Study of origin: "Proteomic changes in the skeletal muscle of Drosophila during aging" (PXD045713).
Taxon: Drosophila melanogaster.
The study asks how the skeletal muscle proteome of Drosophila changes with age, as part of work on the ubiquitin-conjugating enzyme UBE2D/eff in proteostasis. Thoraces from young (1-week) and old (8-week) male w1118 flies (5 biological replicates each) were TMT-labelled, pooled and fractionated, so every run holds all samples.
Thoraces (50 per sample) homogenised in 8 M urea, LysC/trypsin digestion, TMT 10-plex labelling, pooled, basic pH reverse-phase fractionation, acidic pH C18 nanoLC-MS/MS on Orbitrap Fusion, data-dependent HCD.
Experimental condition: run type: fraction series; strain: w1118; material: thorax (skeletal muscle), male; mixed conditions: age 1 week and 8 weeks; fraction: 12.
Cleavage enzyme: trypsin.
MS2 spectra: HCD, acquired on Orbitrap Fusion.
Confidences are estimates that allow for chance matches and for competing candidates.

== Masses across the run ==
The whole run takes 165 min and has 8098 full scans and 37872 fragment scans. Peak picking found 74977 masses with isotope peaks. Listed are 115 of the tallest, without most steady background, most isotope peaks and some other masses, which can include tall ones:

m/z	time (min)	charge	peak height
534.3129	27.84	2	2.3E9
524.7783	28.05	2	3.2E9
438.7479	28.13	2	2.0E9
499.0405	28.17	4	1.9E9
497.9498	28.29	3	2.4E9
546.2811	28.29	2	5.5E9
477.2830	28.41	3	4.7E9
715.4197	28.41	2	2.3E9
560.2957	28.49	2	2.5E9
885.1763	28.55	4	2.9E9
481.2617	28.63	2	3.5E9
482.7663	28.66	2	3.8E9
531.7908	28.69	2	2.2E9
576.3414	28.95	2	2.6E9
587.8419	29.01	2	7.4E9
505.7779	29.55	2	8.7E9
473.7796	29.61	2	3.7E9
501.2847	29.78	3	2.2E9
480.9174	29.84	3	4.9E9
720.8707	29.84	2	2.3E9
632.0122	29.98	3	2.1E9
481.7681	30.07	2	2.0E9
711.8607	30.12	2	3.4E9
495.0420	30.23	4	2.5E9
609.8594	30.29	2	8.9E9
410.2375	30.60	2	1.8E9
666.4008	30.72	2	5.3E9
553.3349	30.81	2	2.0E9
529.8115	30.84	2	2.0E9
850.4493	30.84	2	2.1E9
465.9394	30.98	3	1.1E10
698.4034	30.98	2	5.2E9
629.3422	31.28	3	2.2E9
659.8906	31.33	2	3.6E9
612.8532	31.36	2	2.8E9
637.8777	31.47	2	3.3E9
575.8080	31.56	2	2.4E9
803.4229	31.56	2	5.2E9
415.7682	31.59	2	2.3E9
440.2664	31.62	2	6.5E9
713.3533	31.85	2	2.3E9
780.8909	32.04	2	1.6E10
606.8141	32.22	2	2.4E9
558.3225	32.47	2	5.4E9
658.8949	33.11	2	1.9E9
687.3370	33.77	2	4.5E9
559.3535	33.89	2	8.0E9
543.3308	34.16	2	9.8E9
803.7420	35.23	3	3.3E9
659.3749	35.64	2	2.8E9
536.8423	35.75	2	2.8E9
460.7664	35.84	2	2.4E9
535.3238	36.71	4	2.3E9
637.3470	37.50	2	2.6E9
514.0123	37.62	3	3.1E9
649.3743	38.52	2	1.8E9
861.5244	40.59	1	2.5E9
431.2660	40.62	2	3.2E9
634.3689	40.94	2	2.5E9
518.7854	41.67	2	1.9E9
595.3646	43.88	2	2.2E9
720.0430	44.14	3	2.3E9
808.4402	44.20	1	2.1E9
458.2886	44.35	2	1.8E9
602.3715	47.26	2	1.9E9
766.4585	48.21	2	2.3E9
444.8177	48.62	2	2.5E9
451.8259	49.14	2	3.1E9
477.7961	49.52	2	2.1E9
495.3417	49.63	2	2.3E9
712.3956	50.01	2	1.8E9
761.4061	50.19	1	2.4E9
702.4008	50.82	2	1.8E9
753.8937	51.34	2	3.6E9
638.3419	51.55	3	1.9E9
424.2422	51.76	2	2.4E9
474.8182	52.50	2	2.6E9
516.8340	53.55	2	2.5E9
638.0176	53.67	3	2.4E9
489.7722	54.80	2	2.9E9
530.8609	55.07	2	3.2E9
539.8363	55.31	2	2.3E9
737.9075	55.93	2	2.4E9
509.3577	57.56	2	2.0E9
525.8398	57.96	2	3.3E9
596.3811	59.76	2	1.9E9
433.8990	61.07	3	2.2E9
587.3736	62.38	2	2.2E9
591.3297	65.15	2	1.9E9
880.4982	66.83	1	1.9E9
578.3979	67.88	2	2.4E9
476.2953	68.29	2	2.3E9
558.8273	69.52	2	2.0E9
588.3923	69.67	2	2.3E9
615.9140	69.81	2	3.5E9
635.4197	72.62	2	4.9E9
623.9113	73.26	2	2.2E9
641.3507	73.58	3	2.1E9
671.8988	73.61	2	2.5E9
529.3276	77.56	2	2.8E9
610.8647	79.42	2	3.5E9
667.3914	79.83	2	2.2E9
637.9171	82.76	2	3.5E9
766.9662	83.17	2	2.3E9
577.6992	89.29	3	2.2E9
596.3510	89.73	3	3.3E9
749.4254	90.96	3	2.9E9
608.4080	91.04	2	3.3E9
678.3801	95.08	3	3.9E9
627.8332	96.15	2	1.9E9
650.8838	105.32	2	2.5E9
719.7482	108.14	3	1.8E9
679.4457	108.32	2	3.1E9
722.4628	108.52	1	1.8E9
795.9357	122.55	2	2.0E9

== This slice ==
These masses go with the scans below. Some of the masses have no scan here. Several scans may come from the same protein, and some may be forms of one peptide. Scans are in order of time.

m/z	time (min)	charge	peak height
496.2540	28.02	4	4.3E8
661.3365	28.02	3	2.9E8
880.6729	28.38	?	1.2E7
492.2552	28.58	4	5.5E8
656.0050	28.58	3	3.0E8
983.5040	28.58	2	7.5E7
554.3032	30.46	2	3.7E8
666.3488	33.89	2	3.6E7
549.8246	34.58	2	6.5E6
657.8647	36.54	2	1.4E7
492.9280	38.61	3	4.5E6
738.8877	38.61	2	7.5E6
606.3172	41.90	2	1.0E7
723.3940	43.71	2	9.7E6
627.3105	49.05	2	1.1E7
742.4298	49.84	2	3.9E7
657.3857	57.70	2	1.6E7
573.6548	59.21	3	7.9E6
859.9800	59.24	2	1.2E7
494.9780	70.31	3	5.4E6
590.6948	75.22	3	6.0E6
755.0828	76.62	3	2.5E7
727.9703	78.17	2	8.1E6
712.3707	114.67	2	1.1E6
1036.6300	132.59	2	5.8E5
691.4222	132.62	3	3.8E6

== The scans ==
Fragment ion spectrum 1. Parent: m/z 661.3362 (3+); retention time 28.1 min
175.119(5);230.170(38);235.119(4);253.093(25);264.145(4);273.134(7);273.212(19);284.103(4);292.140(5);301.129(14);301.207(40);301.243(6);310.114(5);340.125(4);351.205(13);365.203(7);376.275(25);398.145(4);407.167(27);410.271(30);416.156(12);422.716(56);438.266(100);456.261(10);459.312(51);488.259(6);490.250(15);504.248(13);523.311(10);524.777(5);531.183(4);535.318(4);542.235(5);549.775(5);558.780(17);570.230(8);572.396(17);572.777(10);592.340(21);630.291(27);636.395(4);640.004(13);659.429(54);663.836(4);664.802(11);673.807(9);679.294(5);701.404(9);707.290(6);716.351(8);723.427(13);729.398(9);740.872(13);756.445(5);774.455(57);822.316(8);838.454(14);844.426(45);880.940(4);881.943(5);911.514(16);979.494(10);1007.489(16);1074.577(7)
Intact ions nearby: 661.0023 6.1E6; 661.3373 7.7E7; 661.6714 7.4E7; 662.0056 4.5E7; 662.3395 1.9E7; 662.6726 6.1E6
Annotation: 376.275: y1, 523.311: y2, 636.395: y3, 723.427: y4, 838.454: y5, 488.259: y6++, 301.207: b1, 438.266: b2, 535.318: b3, 592.340: b4, 729.398: b5, 365.203: b5++, 844.426: b6, 422.716: b6++, 1007.489: b7, 504.248: b7++, 572.777: b8++, 630.291: b9++, 673.807: b10++, 459.312: y2-CH4SO, 572.396: y3-CH4SO, 659.429: y4-CH4SO, 774.455: y5-CH4SO, 911.514: y6-CH4SO, 456.261: y6-CH4SO++, 1074.577: y7-CH4SO, 664.802: b10-H2O++, 273.212: a1, 410.271: a2, 701.404: a5, 979.494: a7, 640.004: prec-CH4SO+++, 235.119: HP internal, 253.093: HD internal, 273.134: YH-CO internal, 292.140: HPG internal, 301.129: YH internal, 310.114: GHD internal, 340.125: HDS internal, 407.167: PGHD internal, 416.156: HDY internal, 531.183: DYHD internal, 570.230: PGHDY internal, 707.290: PGHDYH internal, 230.170: tag ion
Top hit: [TMT6plex]-AHPGHDYHDSIM[Oxidation]K[TMT6plex]
Confidence: high, 99%
From: HL08110p (Zasp66, Q9VSN2)

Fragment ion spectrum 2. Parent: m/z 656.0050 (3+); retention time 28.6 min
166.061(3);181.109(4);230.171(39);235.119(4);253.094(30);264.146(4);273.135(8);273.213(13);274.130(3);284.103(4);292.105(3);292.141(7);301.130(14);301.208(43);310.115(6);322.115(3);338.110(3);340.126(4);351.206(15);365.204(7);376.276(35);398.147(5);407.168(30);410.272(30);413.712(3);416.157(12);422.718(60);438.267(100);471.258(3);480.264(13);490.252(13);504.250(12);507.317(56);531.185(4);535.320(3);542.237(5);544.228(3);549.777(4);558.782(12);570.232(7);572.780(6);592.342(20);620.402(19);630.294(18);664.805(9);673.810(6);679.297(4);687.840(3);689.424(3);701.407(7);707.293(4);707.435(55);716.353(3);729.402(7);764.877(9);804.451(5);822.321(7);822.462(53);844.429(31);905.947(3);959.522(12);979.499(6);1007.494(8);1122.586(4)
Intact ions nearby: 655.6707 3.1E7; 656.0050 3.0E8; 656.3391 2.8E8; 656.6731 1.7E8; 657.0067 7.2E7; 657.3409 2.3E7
Against scan 1, the neutral mass is about 15.99 Da lighter. The peaks in common include scan 1's b6, b6++, b7, b7++, b8++, b9++, b10++ and y1. Shifted by that mass, divided by the ion's charge: scan 1's y2 to 507.317, y3 to 620.402, y4 to 707.435, y5 to 822.462, y6++ to 480.264.
Annotation: 376.276: y1, 507.317: y2, 620.402: y3, 707.435: y4, 822.462: y5, 959.522: y6, 480.264: y6++, 1122.586: y7, 687.840: y9++, 716.353: y10++, 764.877: y11++, 301.208: b1, 438.267: b2, 535.320: b3, 592.342: b4, 729.402: b5, 365.204: b5++, 844.429: b6, 422.718: b6++, 1007.494: b7, 504.250: b7++, 572.780: b8++, 630.294: b9++, 673.810: b10++, 689.424: y4-H2O, 804.451: y5-H2O, 471.258: y6-H2O++, 413.712: b6-H2O++, 664.805: b10-H2O++, 273.213: a1, 410.272: a2, 701.407: a5, 979.499: a7, 235.119: HP internal, 253.094: HD internal, 273.135: YH-CO internal, 292.141: HPG internal, 301.130: YH internal, 310.115: GHD internal, 322.115: HDS-H2O internal, 340.126: HDS internal, 407.168: PGHD internal, 416.157: HDY internal, 531.185: DYHD internal, 570.232: PGHDY internal, 707.293: PGHDYH internal, 230.171: tag ion
Top hit: [TMT6plex]-AHPGHDYHDSIMK[TMT6plex]
Confidence: high, 99%
From: HL08110p (Zasp66, Q9VSN2)

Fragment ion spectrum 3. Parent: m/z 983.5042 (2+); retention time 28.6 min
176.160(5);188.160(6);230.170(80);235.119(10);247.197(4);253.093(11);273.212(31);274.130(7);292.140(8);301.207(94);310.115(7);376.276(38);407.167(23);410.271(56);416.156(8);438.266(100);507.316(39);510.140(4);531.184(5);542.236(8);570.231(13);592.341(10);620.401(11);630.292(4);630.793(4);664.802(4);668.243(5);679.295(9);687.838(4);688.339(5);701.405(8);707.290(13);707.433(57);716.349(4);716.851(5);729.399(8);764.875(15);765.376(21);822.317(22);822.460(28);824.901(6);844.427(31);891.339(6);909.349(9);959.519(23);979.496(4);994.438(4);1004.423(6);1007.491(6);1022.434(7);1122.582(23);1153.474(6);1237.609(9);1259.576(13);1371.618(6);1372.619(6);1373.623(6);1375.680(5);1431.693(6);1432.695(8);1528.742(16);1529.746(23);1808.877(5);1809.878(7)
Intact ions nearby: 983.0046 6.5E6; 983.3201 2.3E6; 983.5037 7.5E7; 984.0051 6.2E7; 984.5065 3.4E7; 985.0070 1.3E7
Same neutral mass as scan 2, in a different charge state and at about the same time. Recurring here: that scan's y3, y4, y5, y6, y7, y9++, y10++ and y11++.
Annotation: 376.276: y1, 507.316: y2, 620.401: y3, 707.433: y4, 822.460: y5, 959.519: y6, 1122.582: y7, 1237.609: y8, 687.838: y9++, 1431.693: y10, 716.349: y10++, 1528.742: y11, 764.875: y11++, 301.207: b1, 438.266: b2, 592.341: b4, 729.399: b5, 844.427: b6, 1007.491: b7, 1259.576: b9, 630.292: b9++, 664.802: b10-H2O++, 273.212: a1, 410.271: a2, 701.405: a5, 979.496: a7, 235.119: HP internal, 253.093: HD internal, 292.140: HPG internal, 310.115: GHD internal, 407.167: PGHD internal, 416.156: HDY internal, 531.184: DYHD internal, 570.231: PGHDY internal, 707.290: PGHDYH internal, 230.170: tag ion, 630.793: b9++ iso1, 688.339: y9++ iso1, 716.851: y10++ iso1, 765.376: y11++ iso1, 1432.695: y10 iso1, 1529.746: y11 iso1
Top hit: [TMT6plex]-AHPGHDYHDSIMK[TMT6plex]
Confidence: high, 99%
From: HL08110p (Zasp66, Q9VSN2)

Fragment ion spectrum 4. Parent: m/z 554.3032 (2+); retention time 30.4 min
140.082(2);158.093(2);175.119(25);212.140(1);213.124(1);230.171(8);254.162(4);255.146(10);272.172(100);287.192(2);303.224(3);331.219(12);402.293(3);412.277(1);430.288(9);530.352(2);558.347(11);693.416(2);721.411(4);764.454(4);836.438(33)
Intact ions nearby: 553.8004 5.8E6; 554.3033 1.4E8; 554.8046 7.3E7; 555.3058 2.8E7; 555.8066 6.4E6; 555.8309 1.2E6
Annotation: 175.119: y1, 272.172: y2, 331.219: b1, 430.288: b2, 558.347: b3, 721.411: b4, 836.438: b5, 158.093: y1-NH3, 254.162: y2-H2O, 255.146: y2-NH3, 412.277: b2-H2O, 303.224: a1, 402.293: a2, 530.352: a3, 693.416: a4, 230.171: tag ion
Top hit: [TMT6plex]-TVQYDPR
Confidence: high, 99%
From: HL08110p (Zasp66, Q9VSN2)

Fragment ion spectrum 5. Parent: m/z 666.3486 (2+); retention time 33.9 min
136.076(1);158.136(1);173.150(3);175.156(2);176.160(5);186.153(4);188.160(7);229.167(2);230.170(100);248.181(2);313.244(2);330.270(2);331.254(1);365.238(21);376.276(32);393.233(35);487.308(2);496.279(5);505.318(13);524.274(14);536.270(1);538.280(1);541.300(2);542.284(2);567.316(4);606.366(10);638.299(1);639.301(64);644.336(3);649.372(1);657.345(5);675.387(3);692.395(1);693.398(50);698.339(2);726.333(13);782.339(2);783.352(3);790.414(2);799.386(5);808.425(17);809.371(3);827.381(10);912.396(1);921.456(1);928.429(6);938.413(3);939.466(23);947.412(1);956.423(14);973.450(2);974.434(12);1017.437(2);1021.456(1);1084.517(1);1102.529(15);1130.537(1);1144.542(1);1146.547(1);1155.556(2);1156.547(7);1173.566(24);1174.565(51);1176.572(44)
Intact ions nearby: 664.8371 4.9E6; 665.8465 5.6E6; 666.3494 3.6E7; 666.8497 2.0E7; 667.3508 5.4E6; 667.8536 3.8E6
Annotation: 376.276: y1, 505.318: y2, 606.366: y3, 693.398: y4, 808.425: y5, 939.466: y6, 393.233: b1, 524.274: b2, 639.301: b3, 726.333: b4, 827.381: b5, 956.423: b6, 487.308: y2-H2O, 675.387: y4-H2O, 790.414: y5-H2O, 921.456: y6-H2O, 809.371: b5-H2O, 938.413: b6-H2O, 365.238: a1, 496.279: a2, 698.339: a4, 799.386: a5, 928.429: a6, 657.345: prec-H2O++, 136.076: immonium Y, 230.170: tag ion
Top hit: [TMT6plex]-YMDSTEK[TMT6plex]
Confidence: high, 99%
From: PTB domain-containing adapter protein ced-6 (ced-6, Q7JUY7)

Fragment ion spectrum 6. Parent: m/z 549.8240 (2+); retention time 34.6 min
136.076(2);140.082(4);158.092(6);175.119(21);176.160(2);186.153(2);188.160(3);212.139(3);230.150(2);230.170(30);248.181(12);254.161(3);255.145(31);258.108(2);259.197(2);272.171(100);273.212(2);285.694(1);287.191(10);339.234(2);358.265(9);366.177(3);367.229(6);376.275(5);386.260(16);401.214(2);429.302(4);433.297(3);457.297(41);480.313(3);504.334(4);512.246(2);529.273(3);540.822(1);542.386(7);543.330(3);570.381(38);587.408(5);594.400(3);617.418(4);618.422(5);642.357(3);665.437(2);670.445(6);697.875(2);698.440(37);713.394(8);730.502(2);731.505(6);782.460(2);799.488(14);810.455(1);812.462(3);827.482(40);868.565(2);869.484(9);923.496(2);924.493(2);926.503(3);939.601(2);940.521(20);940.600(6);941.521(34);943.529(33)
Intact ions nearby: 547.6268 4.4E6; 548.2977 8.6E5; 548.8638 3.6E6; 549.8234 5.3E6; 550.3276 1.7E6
Annotation: 175.119: y1, 272.171: y2, 401.214: y3, 529.273: y4, 642.357: y5, 713.394: y6, 812.462: y7, 287.191: b1, 386.260: b2, 457.297: b3, 570.381: b4, 698.440: b5, 827.482: b6, 158.092: y1-NH3, 254.161: y2-H2O, 255.145: y2-NH3, 512.246: y4-NH3, 810.455: b6-NH3, 259.197: a1, 358.265: a2, 429.302: a3, 542.386: a4, 670.445: a5, 799.488: a6, 540.822: prec-H2O++, 258.108: QE internal, 230.170: tag ion
Top hit: [TMT6plex]-GVAIQEPR
Confidence: fairly high, 90%
From: PTB domain-containing adapter protein ced-6 (ced-6, Q7JUY7)

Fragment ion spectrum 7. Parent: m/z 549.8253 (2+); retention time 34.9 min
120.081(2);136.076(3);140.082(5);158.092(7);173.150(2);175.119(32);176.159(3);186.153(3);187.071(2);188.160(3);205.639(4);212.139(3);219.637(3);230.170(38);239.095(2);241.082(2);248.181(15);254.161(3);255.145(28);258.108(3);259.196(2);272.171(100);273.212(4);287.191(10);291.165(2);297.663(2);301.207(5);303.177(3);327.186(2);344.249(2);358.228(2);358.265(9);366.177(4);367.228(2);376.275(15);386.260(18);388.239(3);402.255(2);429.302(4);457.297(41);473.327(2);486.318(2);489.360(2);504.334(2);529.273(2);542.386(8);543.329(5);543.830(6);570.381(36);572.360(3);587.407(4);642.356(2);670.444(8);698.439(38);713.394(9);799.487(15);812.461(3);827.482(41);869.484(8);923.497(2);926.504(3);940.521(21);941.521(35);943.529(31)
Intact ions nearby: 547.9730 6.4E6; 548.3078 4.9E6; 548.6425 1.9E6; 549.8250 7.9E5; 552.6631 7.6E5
Same precursor as scan 6 and at about the same time. The peaks in common include scan 6's b5, b6, y1, y2, y4, y5, y6 and y7.
Annotation: 175.119: y1, 272.171: y2, 529.273: y4, 642.356: y5, 713.394: y6, 812.461: y7, 287.191: b1, 386.260: b2, 457.297: b3, 570.381: b4, 698.439: b5, 827.482: b6, 158.092: y1-NH3, 254.161: y2-H2O, 255.145: y2-NH3, 259.196: a1, 358.265: a2, 429.302: a3, 542.386: a4, 670.444: a5, 799.487: a6, 258.108: QE internal, 230.170: tag ion
Top hit: [TMT6plex]-GVAIQEPR
Confidence: high, 99%
From: PTB domain-containing adapter protein ced-6 (ced-6, Q7JUY7)

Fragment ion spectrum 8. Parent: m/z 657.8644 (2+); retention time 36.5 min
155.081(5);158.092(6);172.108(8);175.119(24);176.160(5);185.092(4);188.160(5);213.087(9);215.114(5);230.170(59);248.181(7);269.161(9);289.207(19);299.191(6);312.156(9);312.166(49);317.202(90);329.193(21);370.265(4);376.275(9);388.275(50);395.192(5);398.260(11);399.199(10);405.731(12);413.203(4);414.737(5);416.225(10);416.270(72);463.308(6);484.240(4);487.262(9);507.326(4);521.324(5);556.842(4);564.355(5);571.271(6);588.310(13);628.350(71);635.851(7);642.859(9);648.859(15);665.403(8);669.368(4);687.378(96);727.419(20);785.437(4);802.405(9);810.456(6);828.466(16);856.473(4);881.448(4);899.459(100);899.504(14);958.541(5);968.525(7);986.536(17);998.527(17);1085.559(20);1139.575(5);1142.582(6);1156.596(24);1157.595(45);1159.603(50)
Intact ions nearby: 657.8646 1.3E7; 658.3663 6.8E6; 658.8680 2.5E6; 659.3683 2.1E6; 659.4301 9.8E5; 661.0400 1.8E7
Annotation: 175.119: y1, 329.193: y3, 416.225: y4, 487.262: y5, 588.310: y6, 687.378: y7, 802.405: y8, 899.459: y9, 998.527: y10, 317.202: b1, 416.270: b2, 628.350: b4, 727.419: b5, 828.466: b6, 899.504: b7, 986.536: b8, 158.092: y1-NH3, 215.114: y2-NH3, 312.166: y3-NH3, 399.199: y4-NH3, 669.368: y7-H2O, 881.448: y9-H2O, 398.260: b2-H2O, 810.456: b6-H2O, 968.525: b8-H2O, 289.207: a1, 388.275: a2, 958.541: a8, 648.859: prec-H2O++, 155.081: PG internal, 185.092: SP internal, 213.087: PD internal, 312.156: VPD internal, 413.203: PDVT internal, 484.240: PDVTA internal, 571.271: PDVTAS internal, 230.170: tag ion
Top hit: [TMT6plex]-SVPDVTASPGR
Confidence: high, 99%
From: Rho GTPase-activating protein 100F (RhoGAP100F, Q9V9S7)

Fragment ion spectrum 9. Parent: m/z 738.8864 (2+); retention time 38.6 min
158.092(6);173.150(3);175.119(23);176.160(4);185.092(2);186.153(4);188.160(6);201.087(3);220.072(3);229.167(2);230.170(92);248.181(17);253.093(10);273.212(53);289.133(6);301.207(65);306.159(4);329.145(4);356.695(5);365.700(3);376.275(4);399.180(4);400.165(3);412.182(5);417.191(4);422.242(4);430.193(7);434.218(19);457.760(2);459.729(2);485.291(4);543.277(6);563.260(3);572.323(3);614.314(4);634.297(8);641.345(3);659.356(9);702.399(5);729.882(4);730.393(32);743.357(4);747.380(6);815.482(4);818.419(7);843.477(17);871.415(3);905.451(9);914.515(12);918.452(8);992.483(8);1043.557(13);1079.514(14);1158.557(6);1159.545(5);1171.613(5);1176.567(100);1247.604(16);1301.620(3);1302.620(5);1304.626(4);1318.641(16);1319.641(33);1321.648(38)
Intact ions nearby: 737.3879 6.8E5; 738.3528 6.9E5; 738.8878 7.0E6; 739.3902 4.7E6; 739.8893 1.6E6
Annotation: 175.119: y1, 306.159: y2, 434.218: y3, 563.260: y4, 634.297: y5, 747.380: y6, 818.419: y7, 905.451: y8, 992.483: y9, 1079.514: y10, 1176.567: y11, 301.207: b1, 485.291: b3, 572.323: b4, 659.356: b5, 730.393: b6, 843.477: b7, 914.515: b8, 1043.557: b9, 1171.613: b10, 158.092: y1-NH3, 289.133: y2-NH3, 417.191: y3-NH3, 1158.557: y11-H2O, 1159.545: y11-NH3, 641.345: b5-H2O, 273.212: a1, 702.399: a6, 815.482: a7, 729.882: prec-H2O++, 185.092: PS internal, 201.087: AE internal, 329.145: AEQ internal, 430.193: PSSSA internal, 543.277: PSSSAI internal, 230.170: tag ion
Top hit: [TMT6plex]-APSSSAIAEQMR
Confidence: high, 99%
From: Rho GTPase-activating protein 100F (RhoGAP100F, Q9V9S7)

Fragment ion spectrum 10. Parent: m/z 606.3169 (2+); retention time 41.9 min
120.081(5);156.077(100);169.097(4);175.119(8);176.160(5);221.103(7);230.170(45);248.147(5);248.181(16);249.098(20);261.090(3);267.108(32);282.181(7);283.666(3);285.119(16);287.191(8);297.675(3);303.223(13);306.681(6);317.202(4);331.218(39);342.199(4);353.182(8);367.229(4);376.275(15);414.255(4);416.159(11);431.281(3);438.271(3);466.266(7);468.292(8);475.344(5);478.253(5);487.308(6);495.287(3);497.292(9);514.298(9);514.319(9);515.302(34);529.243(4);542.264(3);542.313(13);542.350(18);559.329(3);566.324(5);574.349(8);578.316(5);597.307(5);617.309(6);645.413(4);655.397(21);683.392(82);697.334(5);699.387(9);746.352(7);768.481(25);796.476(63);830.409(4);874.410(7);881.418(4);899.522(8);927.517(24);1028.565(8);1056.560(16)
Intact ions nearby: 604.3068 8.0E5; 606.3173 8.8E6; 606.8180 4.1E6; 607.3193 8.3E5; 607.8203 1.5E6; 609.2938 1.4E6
Annotation: 156.077: y1, 285.119: y2, 416.159: y3, 529.243: y4, 697.334: y6, 881.418: y8, 331.218: b1, 515.302: b3, 683.392: b5, 796.476: b6, 927.517: b7, 1056.560: b8, 267.108: y2-H2O, 497.292: b3-H2O, 303.223: a1, 487.308: a3, 655.397: a5, 768.481: a6, 899.522: a7, 1028.565: a8, 597.307: prec-H2O++, 169.097: PA internal, 261.090: ME internal, 282.181: PAL internal, 353.182: PSPA internal, 466.266: PSPAL internal, 542.264: PALME internal, 230.170: tag ion
Top hit: [TMT6plex]-TPSPALMEH
Confidence: high, 99%
From: Supernumerary limbs, isoform B (slmb, A0A0B4KHK1)

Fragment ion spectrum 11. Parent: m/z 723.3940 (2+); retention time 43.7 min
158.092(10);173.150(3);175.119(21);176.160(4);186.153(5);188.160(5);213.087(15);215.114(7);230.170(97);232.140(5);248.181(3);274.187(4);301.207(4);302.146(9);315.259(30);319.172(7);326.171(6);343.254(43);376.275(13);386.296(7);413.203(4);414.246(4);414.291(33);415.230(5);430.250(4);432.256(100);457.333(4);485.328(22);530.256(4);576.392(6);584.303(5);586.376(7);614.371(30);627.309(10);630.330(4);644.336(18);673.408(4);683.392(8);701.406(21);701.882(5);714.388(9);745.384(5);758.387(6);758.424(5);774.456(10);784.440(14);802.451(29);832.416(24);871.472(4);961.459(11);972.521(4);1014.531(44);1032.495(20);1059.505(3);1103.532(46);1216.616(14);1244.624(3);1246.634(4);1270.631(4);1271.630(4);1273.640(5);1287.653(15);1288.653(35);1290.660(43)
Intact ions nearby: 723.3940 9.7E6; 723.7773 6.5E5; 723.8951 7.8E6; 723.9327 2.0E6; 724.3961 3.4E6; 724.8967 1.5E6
Annotation: 175.119: y1, 232.140: y2, 319.172: y3, 432.256: y4, 644.336: y6, 745.384: y7, 832.416: y8, 961.459: y9, 1032.495: y10, 1103.532: y11, 343.254: b1, 414.291: b2, 485.328: b3, 614.371: b4, 701.406: b5, 802.451: b6, 1014.531: b8, 158.092: y1-NH3, 215.114: y2-NH3, 302.146: y3-NH3, 414.246: y4-H2O, 415.230: y4-NH3, 530.256: y5-NH3, 627.309: y6-NH3, 683.392: b5-H2O, 784.440: b6-H2O, 315.259: a1, 386.296: a2, 457.333: a3, 586.376: a4, 673.408: a5, 774.456: a6, 714.388: prec-H2O++, 213.087: PD internal, 326.171: PDL internal, 413.203: PDLS internal, 230.170: tag ion
Top hit: [TMT6plex]-LAAESTPDLSGR
Confidence: high, 99%
From: Myosin-7a binding protein, isoform M (M7BP, A0A0B4K7U0)

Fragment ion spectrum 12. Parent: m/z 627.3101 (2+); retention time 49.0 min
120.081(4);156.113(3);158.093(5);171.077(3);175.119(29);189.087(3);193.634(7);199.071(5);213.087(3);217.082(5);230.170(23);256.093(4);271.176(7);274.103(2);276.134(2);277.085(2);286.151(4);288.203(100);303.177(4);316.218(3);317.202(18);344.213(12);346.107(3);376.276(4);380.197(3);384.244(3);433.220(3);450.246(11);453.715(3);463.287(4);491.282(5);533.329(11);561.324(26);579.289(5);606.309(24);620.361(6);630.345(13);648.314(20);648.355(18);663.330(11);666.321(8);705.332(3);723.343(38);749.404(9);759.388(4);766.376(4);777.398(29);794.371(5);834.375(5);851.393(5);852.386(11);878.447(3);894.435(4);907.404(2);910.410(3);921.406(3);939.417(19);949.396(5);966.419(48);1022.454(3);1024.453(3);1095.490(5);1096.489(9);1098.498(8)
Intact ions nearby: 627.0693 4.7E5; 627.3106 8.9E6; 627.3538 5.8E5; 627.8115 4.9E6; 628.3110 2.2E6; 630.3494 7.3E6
Annotation: 175.119: y1, 288.203: y2, 648.314: y6, 910.410: y8, 344.213: b1, 491.282: b2, 606.309: b3, 663.330: b4, 794.371: b5, 851.393: b6, 966.419: b7, 158.093: y1-NH3, 271.176: y2-NH3, 949.396: b7-NH3, 316.218: a1, 463.287: a2, 766.376: a5, 120.081: immonium F, 230.170: tag ion
Top hit: [TMT6plex]-NFDGMGDIR
Confidence: high, 99%
From: Aminopeptidase (Dmel\CG11951, Q9VAM2)

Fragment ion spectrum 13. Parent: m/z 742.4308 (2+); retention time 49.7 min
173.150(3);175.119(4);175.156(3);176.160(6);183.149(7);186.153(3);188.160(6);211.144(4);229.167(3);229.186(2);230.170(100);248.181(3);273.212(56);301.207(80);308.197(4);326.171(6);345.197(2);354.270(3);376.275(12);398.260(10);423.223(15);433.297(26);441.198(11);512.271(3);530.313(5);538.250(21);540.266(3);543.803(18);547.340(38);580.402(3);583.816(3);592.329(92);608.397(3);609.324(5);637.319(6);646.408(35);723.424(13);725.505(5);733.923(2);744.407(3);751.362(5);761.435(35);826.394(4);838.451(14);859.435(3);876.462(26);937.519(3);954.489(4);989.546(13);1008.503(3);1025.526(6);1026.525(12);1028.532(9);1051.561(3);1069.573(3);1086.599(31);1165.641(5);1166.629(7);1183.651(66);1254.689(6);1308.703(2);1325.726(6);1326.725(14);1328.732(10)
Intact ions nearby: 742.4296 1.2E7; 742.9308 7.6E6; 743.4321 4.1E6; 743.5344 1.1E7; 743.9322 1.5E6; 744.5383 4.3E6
Annotation: 376.275: y1, 433.297: y2, 547.340: y3, 646.408: y4, 761.435: y5, 876.462: y6, 989.546: y7, 1086.599: y8, 543.803: y8++, 1183.651: y9, 592.329: y9++, 301.207: b1, 398.260: b2, 608.397: b4, 723.424: b5, 838.451: b6, 937.519: b7, 1051.561: b8, 530.313: y3-NH3, 744.407: y5-NH3, 859.435: y6-NH3, 1069.573: y8-NH3, 1165.641: y9-H2O, 1166.629: y9-NH3, 583.816: y9-NH3++, 273.212: a1, 580.402: a4, 733.923: prec-NH3++, 183.149: PL-CO internal, 211.144: PL internal, 308.197: PPL internal, 326.171: PLD internal, 423.223: PPLD internal, 441.198: PLDD internal, 538.250: PPLDD internal, 540.266: PLDDV internal, 637.319: PPLDDV internal, 230.170: tag ion
Top hit: [TMT6plex]-APPLDDVNGK[TMT6plex]
Confidence: high, 99%
From: Short-chain dehydrogenase/reductase 3 (Ldsdh1, Q8SWZ9)

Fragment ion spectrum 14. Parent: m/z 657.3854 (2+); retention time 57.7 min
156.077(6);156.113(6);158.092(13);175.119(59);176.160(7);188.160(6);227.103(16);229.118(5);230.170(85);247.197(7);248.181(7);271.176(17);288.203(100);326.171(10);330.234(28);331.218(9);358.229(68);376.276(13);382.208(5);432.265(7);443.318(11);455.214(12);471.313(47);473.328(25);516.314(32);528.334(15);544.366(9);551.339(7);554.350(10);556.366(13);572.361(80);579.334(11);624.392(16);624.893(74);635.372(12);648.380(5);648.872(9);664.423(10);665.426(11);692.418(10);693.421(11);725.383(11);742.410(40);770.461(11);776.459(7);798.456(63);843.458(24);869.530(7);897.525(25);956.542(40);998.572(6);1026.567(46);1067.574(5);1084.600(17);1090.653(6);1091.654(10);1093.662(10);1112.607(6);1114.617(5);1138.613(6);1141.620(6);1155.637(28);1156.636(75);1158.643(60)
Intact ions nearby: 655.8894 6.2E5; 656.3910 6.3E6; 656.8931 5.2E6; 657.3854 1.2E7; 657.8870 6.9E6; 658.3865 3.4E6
Annotation: 175.119: y1, 288.203: y2, 516.314: y4, 742.410: y6, 843.458: y7, 956.542: y8, 358.229: b1, 471.313: b2, 572.361: b3, 798.456: b5, 897.525: b6, 1026.567: b7, 158.092: y1-NH3, 271.176: y2-NH3, 725.383: y6-NH3, 554.350: b3-H2O, 330.234: a1, 443.318: a2, 544.366: a3, 770.461: a5, 869.530: a6, 998.572: a7, 648.380: prec-H2O++, 648.872: prec-NH3++, 227.103: PE internal, 229.118: EV internal, 326.171: PEV internal, 455.214: PEVE internal, 230.170: tag ion
Top hit: [TMT6plex]-QLTPEVELR
Confidence: high, 99%
From: TEP1-F (Tep3, Q9VLY7)

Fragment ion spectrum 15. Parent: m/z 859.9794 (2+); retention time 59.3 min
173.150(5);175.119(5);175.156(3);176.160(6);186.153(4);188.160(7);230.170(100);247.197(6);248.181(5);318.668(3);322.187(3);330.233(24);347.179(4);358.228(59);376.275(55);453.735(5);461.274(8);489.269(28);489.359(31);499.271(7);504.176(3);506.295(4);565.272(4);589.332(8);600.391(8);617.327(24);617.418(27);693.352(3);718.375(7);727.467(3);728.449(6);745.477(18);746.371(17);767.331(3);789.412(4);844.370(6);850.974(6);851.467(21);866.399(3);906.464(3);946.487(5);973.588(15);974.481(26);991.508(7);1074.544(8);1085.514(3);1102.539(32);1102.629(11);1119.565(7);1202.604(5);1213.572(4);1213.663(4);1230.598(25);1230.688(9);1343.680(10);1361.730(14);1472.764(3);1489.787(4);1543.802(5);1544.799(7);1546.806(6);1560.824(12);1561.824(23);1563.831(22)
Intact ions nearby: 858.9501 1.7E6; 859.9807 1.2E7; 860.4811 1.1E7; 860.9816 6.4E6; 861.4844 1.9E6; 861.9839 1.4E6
Annotation: 376.275: y1, 489.359: y2, 617.418: y3, 745.477: y4, 973.588: y6, 1102.629: y7, 1230.688: y8, 1361.730: y9, 358.228: b1, 489.269: b2, 617.327: b3, 746.371: b4, 974.481: b6, 1102.539: b7, 1230.598: b8, 1343.680: b9, 600.391: y3-NH3, 727.467: y4-H2O, 728.449: y4-NH3, 1213.663: y8-NH3, 844.370: b5-NH3, 1085.514: b7-NH3, 1213.572: b8-NH3, 330.233: a1, 461.274: a2, 589.332: a3, 718.375: a4, 946.487: a6, 1074.544: a7, 1202.604: a8, 850.974: prec-H2O++, 851.467: prec-NH3++, 504.176: MQED internal, 230.170: tag ion
Top hit: [TMT6plex]-QMQEDLQQLK[TMT6plex]
Confidence: high, 99%
From: Protein lava lamp (lva, Q8MSS1)

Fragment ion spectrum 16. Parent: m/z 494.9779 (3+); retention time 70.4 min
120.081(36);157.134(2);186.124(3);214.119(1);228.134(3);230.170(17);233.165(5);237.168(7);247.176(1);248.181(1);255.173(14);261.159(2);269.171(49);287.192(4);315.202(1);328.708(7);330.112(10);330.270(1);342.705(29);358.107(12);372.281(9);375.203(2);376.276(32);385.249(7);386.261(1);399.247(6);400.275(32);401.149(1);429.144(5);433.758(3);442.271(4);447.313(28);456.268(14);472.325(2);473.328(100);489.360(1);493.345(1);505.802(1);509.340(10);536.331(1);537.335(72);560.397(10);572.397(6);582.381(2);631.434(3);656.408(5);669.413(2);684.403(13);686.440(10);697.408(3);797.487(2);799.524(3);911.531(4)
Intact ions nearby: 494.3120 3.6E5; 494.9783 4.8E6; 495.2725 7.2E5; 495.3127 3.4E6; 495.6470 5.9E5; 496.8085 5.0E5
Annotation: 376.276: y1, 473.328: y2, 237.168: y2++, 572.397: y3, 686.440: y4, 799.524: y5, 287.192: b1, 400.275: b2, 537.335: b3, 269.171: b3++, 684.403: b4, 342.705: b4++, 797.487: b5, 399.247: b5++, 911.531: b6, 456.268: b6++, 505.802: b7++, 669.413: y4-NH3, 372.281: a2, 509.340: a3, 656.408: a4, 186.124: NV-CO internal, 214.119: NV internal, 228.134: IN internal, 233.165: FI-CO internal, 261.159: FI internal, 375.203: FIN internal, 120.081: immonium F, 230.170: tag ion
Top hit: [TMT6plex]-GIHFINVPK[TMT6plex]
Confidence: high, 99%
From: RT07682p (Dmel\CG33965, Q2MGL9)

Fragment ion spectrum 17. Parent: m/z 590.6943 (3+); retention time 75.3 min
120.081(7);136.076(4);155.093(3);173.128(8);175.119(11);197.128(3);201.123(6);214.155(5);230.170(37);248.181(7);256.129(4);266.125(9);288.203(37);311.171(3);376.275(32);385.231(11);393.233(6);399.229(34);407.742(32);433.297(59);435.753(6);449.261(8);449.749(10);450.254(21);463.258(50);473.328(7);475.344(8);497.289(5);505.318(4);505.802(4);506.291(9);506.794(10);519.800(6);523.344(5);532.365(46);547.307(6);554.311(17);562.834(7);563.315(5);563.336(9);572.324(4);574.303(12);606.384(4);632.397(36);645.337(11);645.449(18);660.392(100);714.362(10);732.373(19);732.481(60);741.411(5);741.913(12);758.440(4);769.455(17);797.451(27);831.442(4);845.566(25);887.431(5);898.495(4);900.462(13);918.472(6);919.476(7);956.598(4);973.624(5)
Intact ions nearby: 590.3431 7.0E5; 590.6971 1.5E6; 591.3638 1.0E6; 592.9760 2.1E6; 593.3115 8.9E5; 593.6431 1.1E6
Annotation: 376.275: y1, 433.297: y2, 532.365: y3, 645.449: y4, 732.481: y5, 845.566: y6, 973.624: y7, 393.233: b1, 450.254: b2, 547.307: b3, 660.392: b4, 797.451: b5, 399.229: b5++, 463.258: b6++, 519.800: b7++, 563.315: b8++, 956.598: y7-NH3, 554.311: b8-H2O++, 632.397: a4, 769.455: a5, 173.128: IS-CO internal, 201.123: IS internal, 266.125: HQ internal, 136.076: immonium Y, 230.170: tag ion
Top hit: [TMT6plex]-YGPLHQISLVGK[TMT6plex]
Confidence: high, 99%
From: Uncharacterized protein, isoform B (Dmel\CG10600, B7YZX6)

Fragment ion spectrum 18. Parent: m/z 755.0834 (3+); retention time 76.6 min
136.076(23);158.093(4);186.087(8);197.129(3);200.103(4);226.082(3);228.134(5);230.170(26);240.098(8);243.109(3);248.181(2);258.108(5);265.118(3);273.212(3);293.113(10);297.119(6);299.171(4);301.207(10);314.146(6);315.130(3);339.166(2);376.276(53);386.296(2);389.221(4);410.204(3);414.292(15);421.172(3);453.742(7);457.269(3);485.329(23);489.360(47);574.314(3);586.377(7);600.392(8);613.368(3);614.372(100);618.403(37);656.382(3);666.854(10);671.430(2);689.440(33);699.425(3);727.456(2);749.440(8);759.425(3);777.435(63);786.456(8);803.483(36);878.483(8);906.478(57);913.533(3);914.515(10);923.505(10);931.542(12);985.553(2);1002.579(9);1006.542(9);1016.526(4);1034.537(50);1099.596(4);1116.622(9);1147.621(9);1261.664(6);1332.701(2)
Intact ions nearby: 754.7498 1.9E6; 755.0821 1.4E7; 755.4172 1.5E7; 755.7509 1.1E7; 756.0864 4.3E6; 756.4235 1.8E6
Annotation: 376.276: y1, 489.360: y2, 618.403: y3, 689.440: y4, 803.483: y5, 931.542: y6, 1002.579: y7, 1116.622: y8, 301.207: b1, 414.292: b2, 485.329: b3, 614.372: b4, 777.435: b5, 906.478: b6, 1034.537: b7, 1147.621: b8, 1261.664: b9, 1332.701: b10, 600.392: y3-H2O, 671.430: y4-H2O, 786.456: y5-NH3, 913.533: y6-H2O, 914.515: y6-NH3, 457.269: y6-H2O++, 985.553: y7-NH3, 1099.596: y8-NH3, 759.425: b5-H2O, 1016.526: b7-H2O, 273.212: a1, 386.296: a2, 586.377: a4, 749.440: a5, 878.483: a6, 1006.542: a7, 158.093: NA-CO internal, 186.087: NA internal, 200.103: AQ internal, 228.134: LN internal, 240.098: EQ-H2O internal, 243.109: QN internal, 258.108: EQ internal, 265.118: EY-CO internal, 293.113: EY internal, 297.119: NAE-H2O internal, 299.171: LNA internal, 314.146: NAQ internal, 315.130: NAE internal, 421.172: YEQ internal, 136.076: immonium Y, 230.170: tag ion
Top hit: [TMT6plex]-ALAEYEQLNAQNAELK[TMT6plex]
Confidence: high, 99%
From: Protein lava lamp (lva, Q8MSS1)

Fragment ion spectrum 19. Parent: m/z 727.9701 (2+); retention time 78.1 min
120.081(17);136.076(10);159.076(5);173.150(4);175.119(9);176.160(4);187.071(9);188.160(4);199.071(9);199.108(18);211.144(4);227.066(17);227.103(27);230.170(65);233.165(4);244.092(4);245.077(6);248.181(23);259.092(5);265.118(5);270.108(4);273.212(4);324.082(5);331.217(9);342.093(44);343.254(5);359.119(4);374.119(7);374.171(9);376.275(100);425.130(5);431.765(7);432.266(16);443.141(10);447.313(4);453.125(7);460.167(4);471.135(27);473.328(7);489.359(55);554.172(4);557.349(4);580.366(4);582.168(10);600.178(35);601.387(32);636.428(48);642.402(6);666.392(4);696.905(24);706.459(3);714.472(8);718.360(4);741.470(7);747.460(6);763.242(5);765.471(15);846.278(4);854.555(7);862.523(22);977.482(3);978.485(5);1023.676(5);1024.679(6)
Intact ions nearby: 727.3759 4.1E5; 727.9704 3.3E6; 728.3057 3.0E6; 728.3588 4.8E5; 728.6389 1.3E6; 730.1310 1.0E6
Annotation: 376.275: y1, 447.313: y2, 601.387: y4, 714.472: y5, 1023.676: y8, 331.217: b1, 432.266: b2, 642.402: b4, 741.470: b5, 854.555: b6, 230.170: tag ion
Top hit: [TMT6plex]-TTPLVLPGAK[TMT6plex]
Confidence: high, 99%
From: HL08110p (Zasp66, Q9VSN2)

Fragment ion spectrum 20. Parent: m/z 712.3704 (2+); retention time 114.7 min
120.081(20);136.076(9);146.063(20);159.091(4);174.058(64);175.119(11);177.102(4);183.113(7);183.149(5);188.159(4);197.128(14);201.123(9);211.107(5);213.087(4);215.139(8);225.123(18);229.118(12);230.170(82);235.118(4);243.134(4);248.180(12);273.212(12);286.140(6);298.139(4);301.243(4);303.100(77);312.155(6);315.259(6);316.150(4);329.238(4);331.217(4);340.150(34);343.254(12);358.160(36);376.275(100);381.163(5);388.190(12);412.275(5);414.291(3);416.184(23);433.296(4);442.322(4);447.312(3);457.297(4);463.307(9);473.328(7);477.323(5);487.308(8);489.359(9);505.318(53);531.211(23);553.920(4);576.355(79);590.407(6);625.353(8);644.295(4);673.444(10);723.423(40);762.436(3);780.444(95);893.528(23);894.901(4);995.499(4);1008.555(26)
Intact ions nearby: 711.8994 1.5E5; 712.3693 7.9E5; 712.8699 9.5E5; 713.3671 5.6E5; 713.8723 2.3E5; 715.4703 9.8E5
Annotation: 376.275: y1, 505.318: y2, 576.355: y3, 723.423: y4, 780.444: y5, 893.528: y6, 1008.555: y7, 174.058: b1, 303.100: b2, 416.184: b3, 531.211: b4, 644.295: b5, 487.308: y2-H2O, 762.436: y5-H2O, 146.063: a1, 388.190: a3, 201.123: ID-CO internal, 215.139: EI-CO internal, 225.123: EI-H2O internal, 229.118: ID internal, 243.134: EI internal, 286.140: DLG internal, 340.150: EID-H2O internal, 358.160: EID internal, 120.081: immonium F, 230.170: tag ion
Top hit: [Acetyl]-MEIDLGFAEK[TMT6plex]
Confidence: high, 99%
From: FI09725p (Zfrp8-RA, B5RJG8)

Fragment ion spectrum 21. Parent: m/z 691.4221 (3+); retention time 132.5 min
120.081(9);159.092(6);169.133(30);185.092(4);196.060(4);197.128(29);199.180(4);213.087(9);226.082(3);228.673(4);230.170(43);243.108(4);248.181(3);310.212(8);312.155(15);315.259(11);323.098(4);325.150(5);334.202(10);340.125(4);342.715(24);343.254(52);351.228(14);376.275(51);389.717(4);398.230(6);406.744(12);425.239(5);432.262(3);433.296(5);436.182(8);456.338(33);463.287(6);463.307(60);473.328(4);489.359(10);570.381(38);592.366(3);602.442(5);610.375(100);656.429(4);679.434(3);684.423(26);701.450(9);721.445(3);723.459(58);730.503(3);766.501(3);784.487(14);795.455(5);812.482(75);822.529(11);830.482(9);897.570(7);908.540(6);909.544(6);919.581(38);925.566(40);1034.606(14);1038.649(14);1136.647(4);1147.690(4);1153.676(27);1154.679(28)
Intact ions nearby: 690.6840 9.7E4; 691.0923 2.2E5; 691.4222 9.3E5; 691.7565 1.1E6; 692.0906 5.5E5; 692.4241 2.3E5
Annotation: 376.275: y1, 463.307: y2, 610.375: y3, 723.459: y4, 822.529: y5, 919.581: y6, 1034.606: y7, 1147.690: y8, 343.254: b1, 456.338: b2, 570.381: b3, 684.423: b4, 812.482: b5, 925.566: b6, 1038.649: b7, 1153.676: b8, 592.366: y3-H2O, 795.455: b5-NH3, 908.540: b6-NH3, 1136.647: b8-NH3, 315.259: a1, 656.429: a4, 784.487: a5, 897.570: a6, 169.133: PV-CO internal, 185.092: DP-CO internal, 197.128: PV internal, 213.087: DP internal, 243.108: NQ internal, 310.212: PVI internal, 312.155: DPV internal, 425.239: IDPV internal, 120.081: immonium F, 230.170: tag ion, 909.544: b6-NH3 iso1, 1154.679: b8 iso1
Top hit: [TMT6plex]-ILNNQLIDPVIFSK[TMT6plex]
Confidence: high, 99%
From: Uncharacterized protein, isoform A (Dmel\CG46466, A0A6H2EEL7)

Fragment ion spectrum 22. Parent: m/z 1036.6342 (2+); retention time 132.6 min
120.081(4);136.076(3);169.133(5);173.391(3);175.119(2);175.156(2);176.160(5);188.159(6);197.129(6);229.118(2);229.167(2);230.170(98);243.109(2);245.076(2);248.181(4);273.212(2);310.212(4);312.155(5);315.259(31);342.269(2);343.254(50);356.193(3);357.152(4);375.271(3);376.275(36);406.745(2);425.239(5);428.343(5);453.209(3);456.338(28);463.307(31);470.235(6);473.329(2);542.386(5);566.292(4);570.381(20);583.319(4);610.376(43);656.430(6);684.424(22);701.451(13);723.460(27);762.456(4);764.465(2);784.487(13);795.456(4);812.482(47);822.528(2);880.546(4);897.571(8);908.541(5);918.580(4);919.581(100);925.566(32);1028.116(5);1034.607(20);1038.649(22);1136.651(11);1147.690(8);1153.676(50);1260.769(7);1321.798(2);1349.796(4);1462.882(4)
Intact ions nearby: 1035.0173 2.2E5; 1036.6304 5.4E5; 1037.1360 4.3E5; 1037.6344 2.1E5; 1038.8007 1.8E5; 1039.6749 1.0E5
The same neutral mass as scan 21, at another charge and at about the same time. The peaks in common include that scan's y1, y2, y3, y4, y5, y6, y7 and y8.
Annotation: 376.275: y1, 463.307: y2, 610.376: y3, 723.460: y4, 822.528: y5, 919.581: y6, 1034.607: y7, 1147.690: y8, 1260.769: y9, 343.254: b1, 456.338: b2, 570.381: b3, 684.424: b4, 812.482: b5, 925.566: b6, 1038.649: b7, 1153.676: b8, 1349.796: b10, 1462.882: b11, 795.456: b5-NH3, 908.541: b6-NH3, 1136.651: b8-NH3, 315.259: a1, 428.343: a2, 542.386: a3, 656.430: a4, 784.487: a5, 897.571: a6, 1321.798: a10, 1028.116: prec-NH3++, 169.133: PV-CO internal, 197.129: PV internal, 229.118: ID internal, 243.109: NQ internal, 310.212: PVI internal, 312.155: DPV internal, 356.193: NQL internal, 357.152: NNQ internal, 425.239: IDPV internal, 470.235: LNNQ internal, 120.081: immonium F, 230.170: tag ion
Top hit: [TMT6plex]-ILNNQLIDPVIFSK[TMT6plex]
Confidence: high, 99%
From: Uncharacterized protein, isoform A (Dmel\CG46466, A0A6H2EEL7)

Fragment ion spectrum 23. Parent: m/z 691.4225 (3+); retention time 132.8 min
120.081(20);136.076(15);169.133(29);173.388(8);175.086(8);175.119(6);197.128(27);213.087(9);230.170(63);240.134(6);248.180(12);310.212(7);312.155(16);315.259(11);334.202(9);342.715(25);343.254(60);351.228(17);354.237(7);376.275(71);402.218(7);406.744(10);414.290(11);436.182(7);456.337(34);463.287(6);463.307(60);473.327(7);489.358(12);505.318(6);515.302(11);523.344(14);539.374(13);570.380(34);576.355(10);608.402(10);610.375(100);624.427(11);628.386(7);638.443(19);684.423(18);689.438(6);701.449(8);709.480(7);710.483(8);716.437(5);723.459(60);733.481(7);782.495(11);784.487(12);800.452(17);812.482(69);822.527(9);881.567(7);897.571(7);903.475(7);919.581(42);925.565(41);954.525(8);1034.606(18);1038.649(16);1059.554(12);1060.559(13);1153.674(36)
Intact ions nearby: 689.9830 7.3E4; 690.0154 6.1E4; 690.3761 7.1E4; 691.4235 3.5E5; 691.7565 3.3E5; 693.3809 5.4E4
Same precursor as scan 21 and at about the same time. Recurring here: scan 21's b8, y1, y2, y3, y4, y5, y6 and y7.
Annotation: 376.275: y1, 463.307: y2, 610.375: y3, 723.459: y4, 822.527: y5, 919.581: y6, 1034.606: y7, 343.254: b1, 456.337: b2, 570.380: b3, 684.423: b4, 812.482: b5, 925.565: b6, 1038.649: b7, 1153.674: b8, 800.452: y12-NH3++, 315.259: a1, 784.487: a5, 897.571: a6, 169.133: PV-CO internal, 197.128: PV internal, 213.087: DP internal, 310.212: PVI internal, 312.155: DPV internal, 120.081: immonium F, 230.170: tag ion
Top hit: [TMT6plex]-ILNNQLIDPVIFSK[TMT6plex]
Confidence: high, 99%
From: Uncharacterized protein, isoform A (Dmel\CG46466, A0A6H2EEL7)

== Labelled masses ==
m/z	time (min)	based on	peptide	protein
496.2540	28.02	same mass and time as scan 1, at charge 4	[TMT6plex]-AHPGHDYHDSIM[Oxidation]K[TMT6plex]	Zasp66
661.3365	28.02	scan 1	[TMT6plex]-AHPGHDYHDSIM[Oxidation]K[TMT6plex]	Zasp66
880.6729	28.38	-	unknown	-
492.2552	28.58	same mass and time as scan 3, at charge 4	[TMT6plex]-AHPGHDYHDSIMK[TMT6plex]	Zasp66
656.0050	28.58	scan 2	[TMT6plex]-AHPGHDYHDSIMK[TMT6plex]	Zasp66
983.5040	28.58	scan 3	[TMT6plex]-AHPGHDYHDSIMK[TMT6plex]	Zasp66
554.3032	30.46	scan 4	[TMT6plex]-TVQYDPR	Zasp66
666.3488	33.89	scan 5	[TMT6plex]-YMDSTEK[TMT6plex]	ced-6
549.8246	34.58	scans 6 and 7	[TMT6plex]-GVAIQEPR	ced-6
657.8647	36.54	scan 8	[TMT6plex]-SVPDVTASPGR	RhoGAP100F
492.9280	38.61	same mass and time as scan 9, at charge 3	[TMT6plex]-APSSSAIAEQMR	RhoGAP100F
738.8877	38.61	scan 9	[TMT6plex]-APSSSAIAEQMR	RhoGAP100F
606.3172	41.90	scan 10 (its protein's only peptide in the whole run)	[TMT6plex]-TPSPALMEH	slmb (rests on one peptide)
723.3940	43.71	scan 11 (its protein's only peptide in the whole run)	[TMT6plex]-LAAESTPDLSGR	M7BP (rests on one peptide)
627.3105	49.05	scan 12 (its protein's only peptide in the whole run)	[TMT6plex]-NFDGMGDIR	Aminopeptidase (Q9VAM2) (rests on one peptide)
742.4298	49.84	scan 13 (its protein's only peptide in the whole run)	[TMT6plex]-APPLDDVNGK[TMT6plex]	Ldsdh1 (rests on one peptide)
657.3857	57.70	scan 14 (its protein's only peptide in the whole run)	[TMT6plex]-QLTPEVELR	Tep3 (rests on one peptide)
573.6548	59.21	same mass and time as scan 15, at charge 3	[TMT6plex]-QMQEDLQQLK[TMT6plex]	lva
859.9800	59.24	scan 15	[TMT6plex]-QMQEDLQQLK[TMT6plex]	lva
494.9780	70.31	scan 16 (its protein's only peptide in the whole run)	[TMT6plex]-GIHFINVPK[TMT6plex]	RT07682p (Q2MGL9) (rests on one peptide)
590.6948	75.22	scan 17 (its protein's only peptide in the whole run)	[TMT6plex]-YGPLHQISLVGK[TMT6plex]	Uncharacterized protein, isoform B (B7YZX6) (rests on one peptide)
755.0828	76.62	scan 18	[TMT6plex]-ALAEYEQLNAQNAELK[TMT6plex]	lva
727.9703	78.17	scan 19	[TMT6plex]-TTPLVLPGAK[TMT6plex]	Zasp66
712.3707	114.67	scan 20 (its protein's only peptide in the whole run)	[Acetyl]-MEIDLGFAEK[TMT6plex]	Zfrp8-RA (rests on one peptide)
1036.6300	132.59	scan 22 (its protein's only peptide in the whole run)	[TMT6plex]-ILNNQLIDPVIFSK[TMT6plex]	Uncharacterized protein, isoform A (A0A6H2EEL7) (rests on one peptide)
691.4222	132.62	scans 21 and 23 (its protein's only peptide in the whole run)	[TMT6plex]-ILNNQLIDPVIFSK[TMT6plex]	Uncharacterized protein, isoform A (A0A6H2EEL7) (rests on one peptide)

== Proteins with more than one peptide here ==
- Scans 1, 2, 3, 4 and 19: 3 peptides of HL08110p (Zasp66, Q9VSN2). These scans cover residues 31-40, 62-74 and 149-155 of its 239 residues.
- Scans 5, 6 and 7: 2 peptides of PTB domain-containing adapter protein ced-6 (ced-6, Q7JUY7). These scans cover residues 143-150 and 240-246 of its 517 residues.
- Scans 8 and 9: 2 peptides of Rho GTPase-activating protein 100F (RhoGAP100F, Q9V9S7). These scans cover residues 34-44 and 645-656 of its 1866 residues.
- Scans 15 and 18: 2 peptides of Protein lava lamp (lva, Q8MSS1). These scans cover residues 484-493 and 829-844 of its 2779 residues.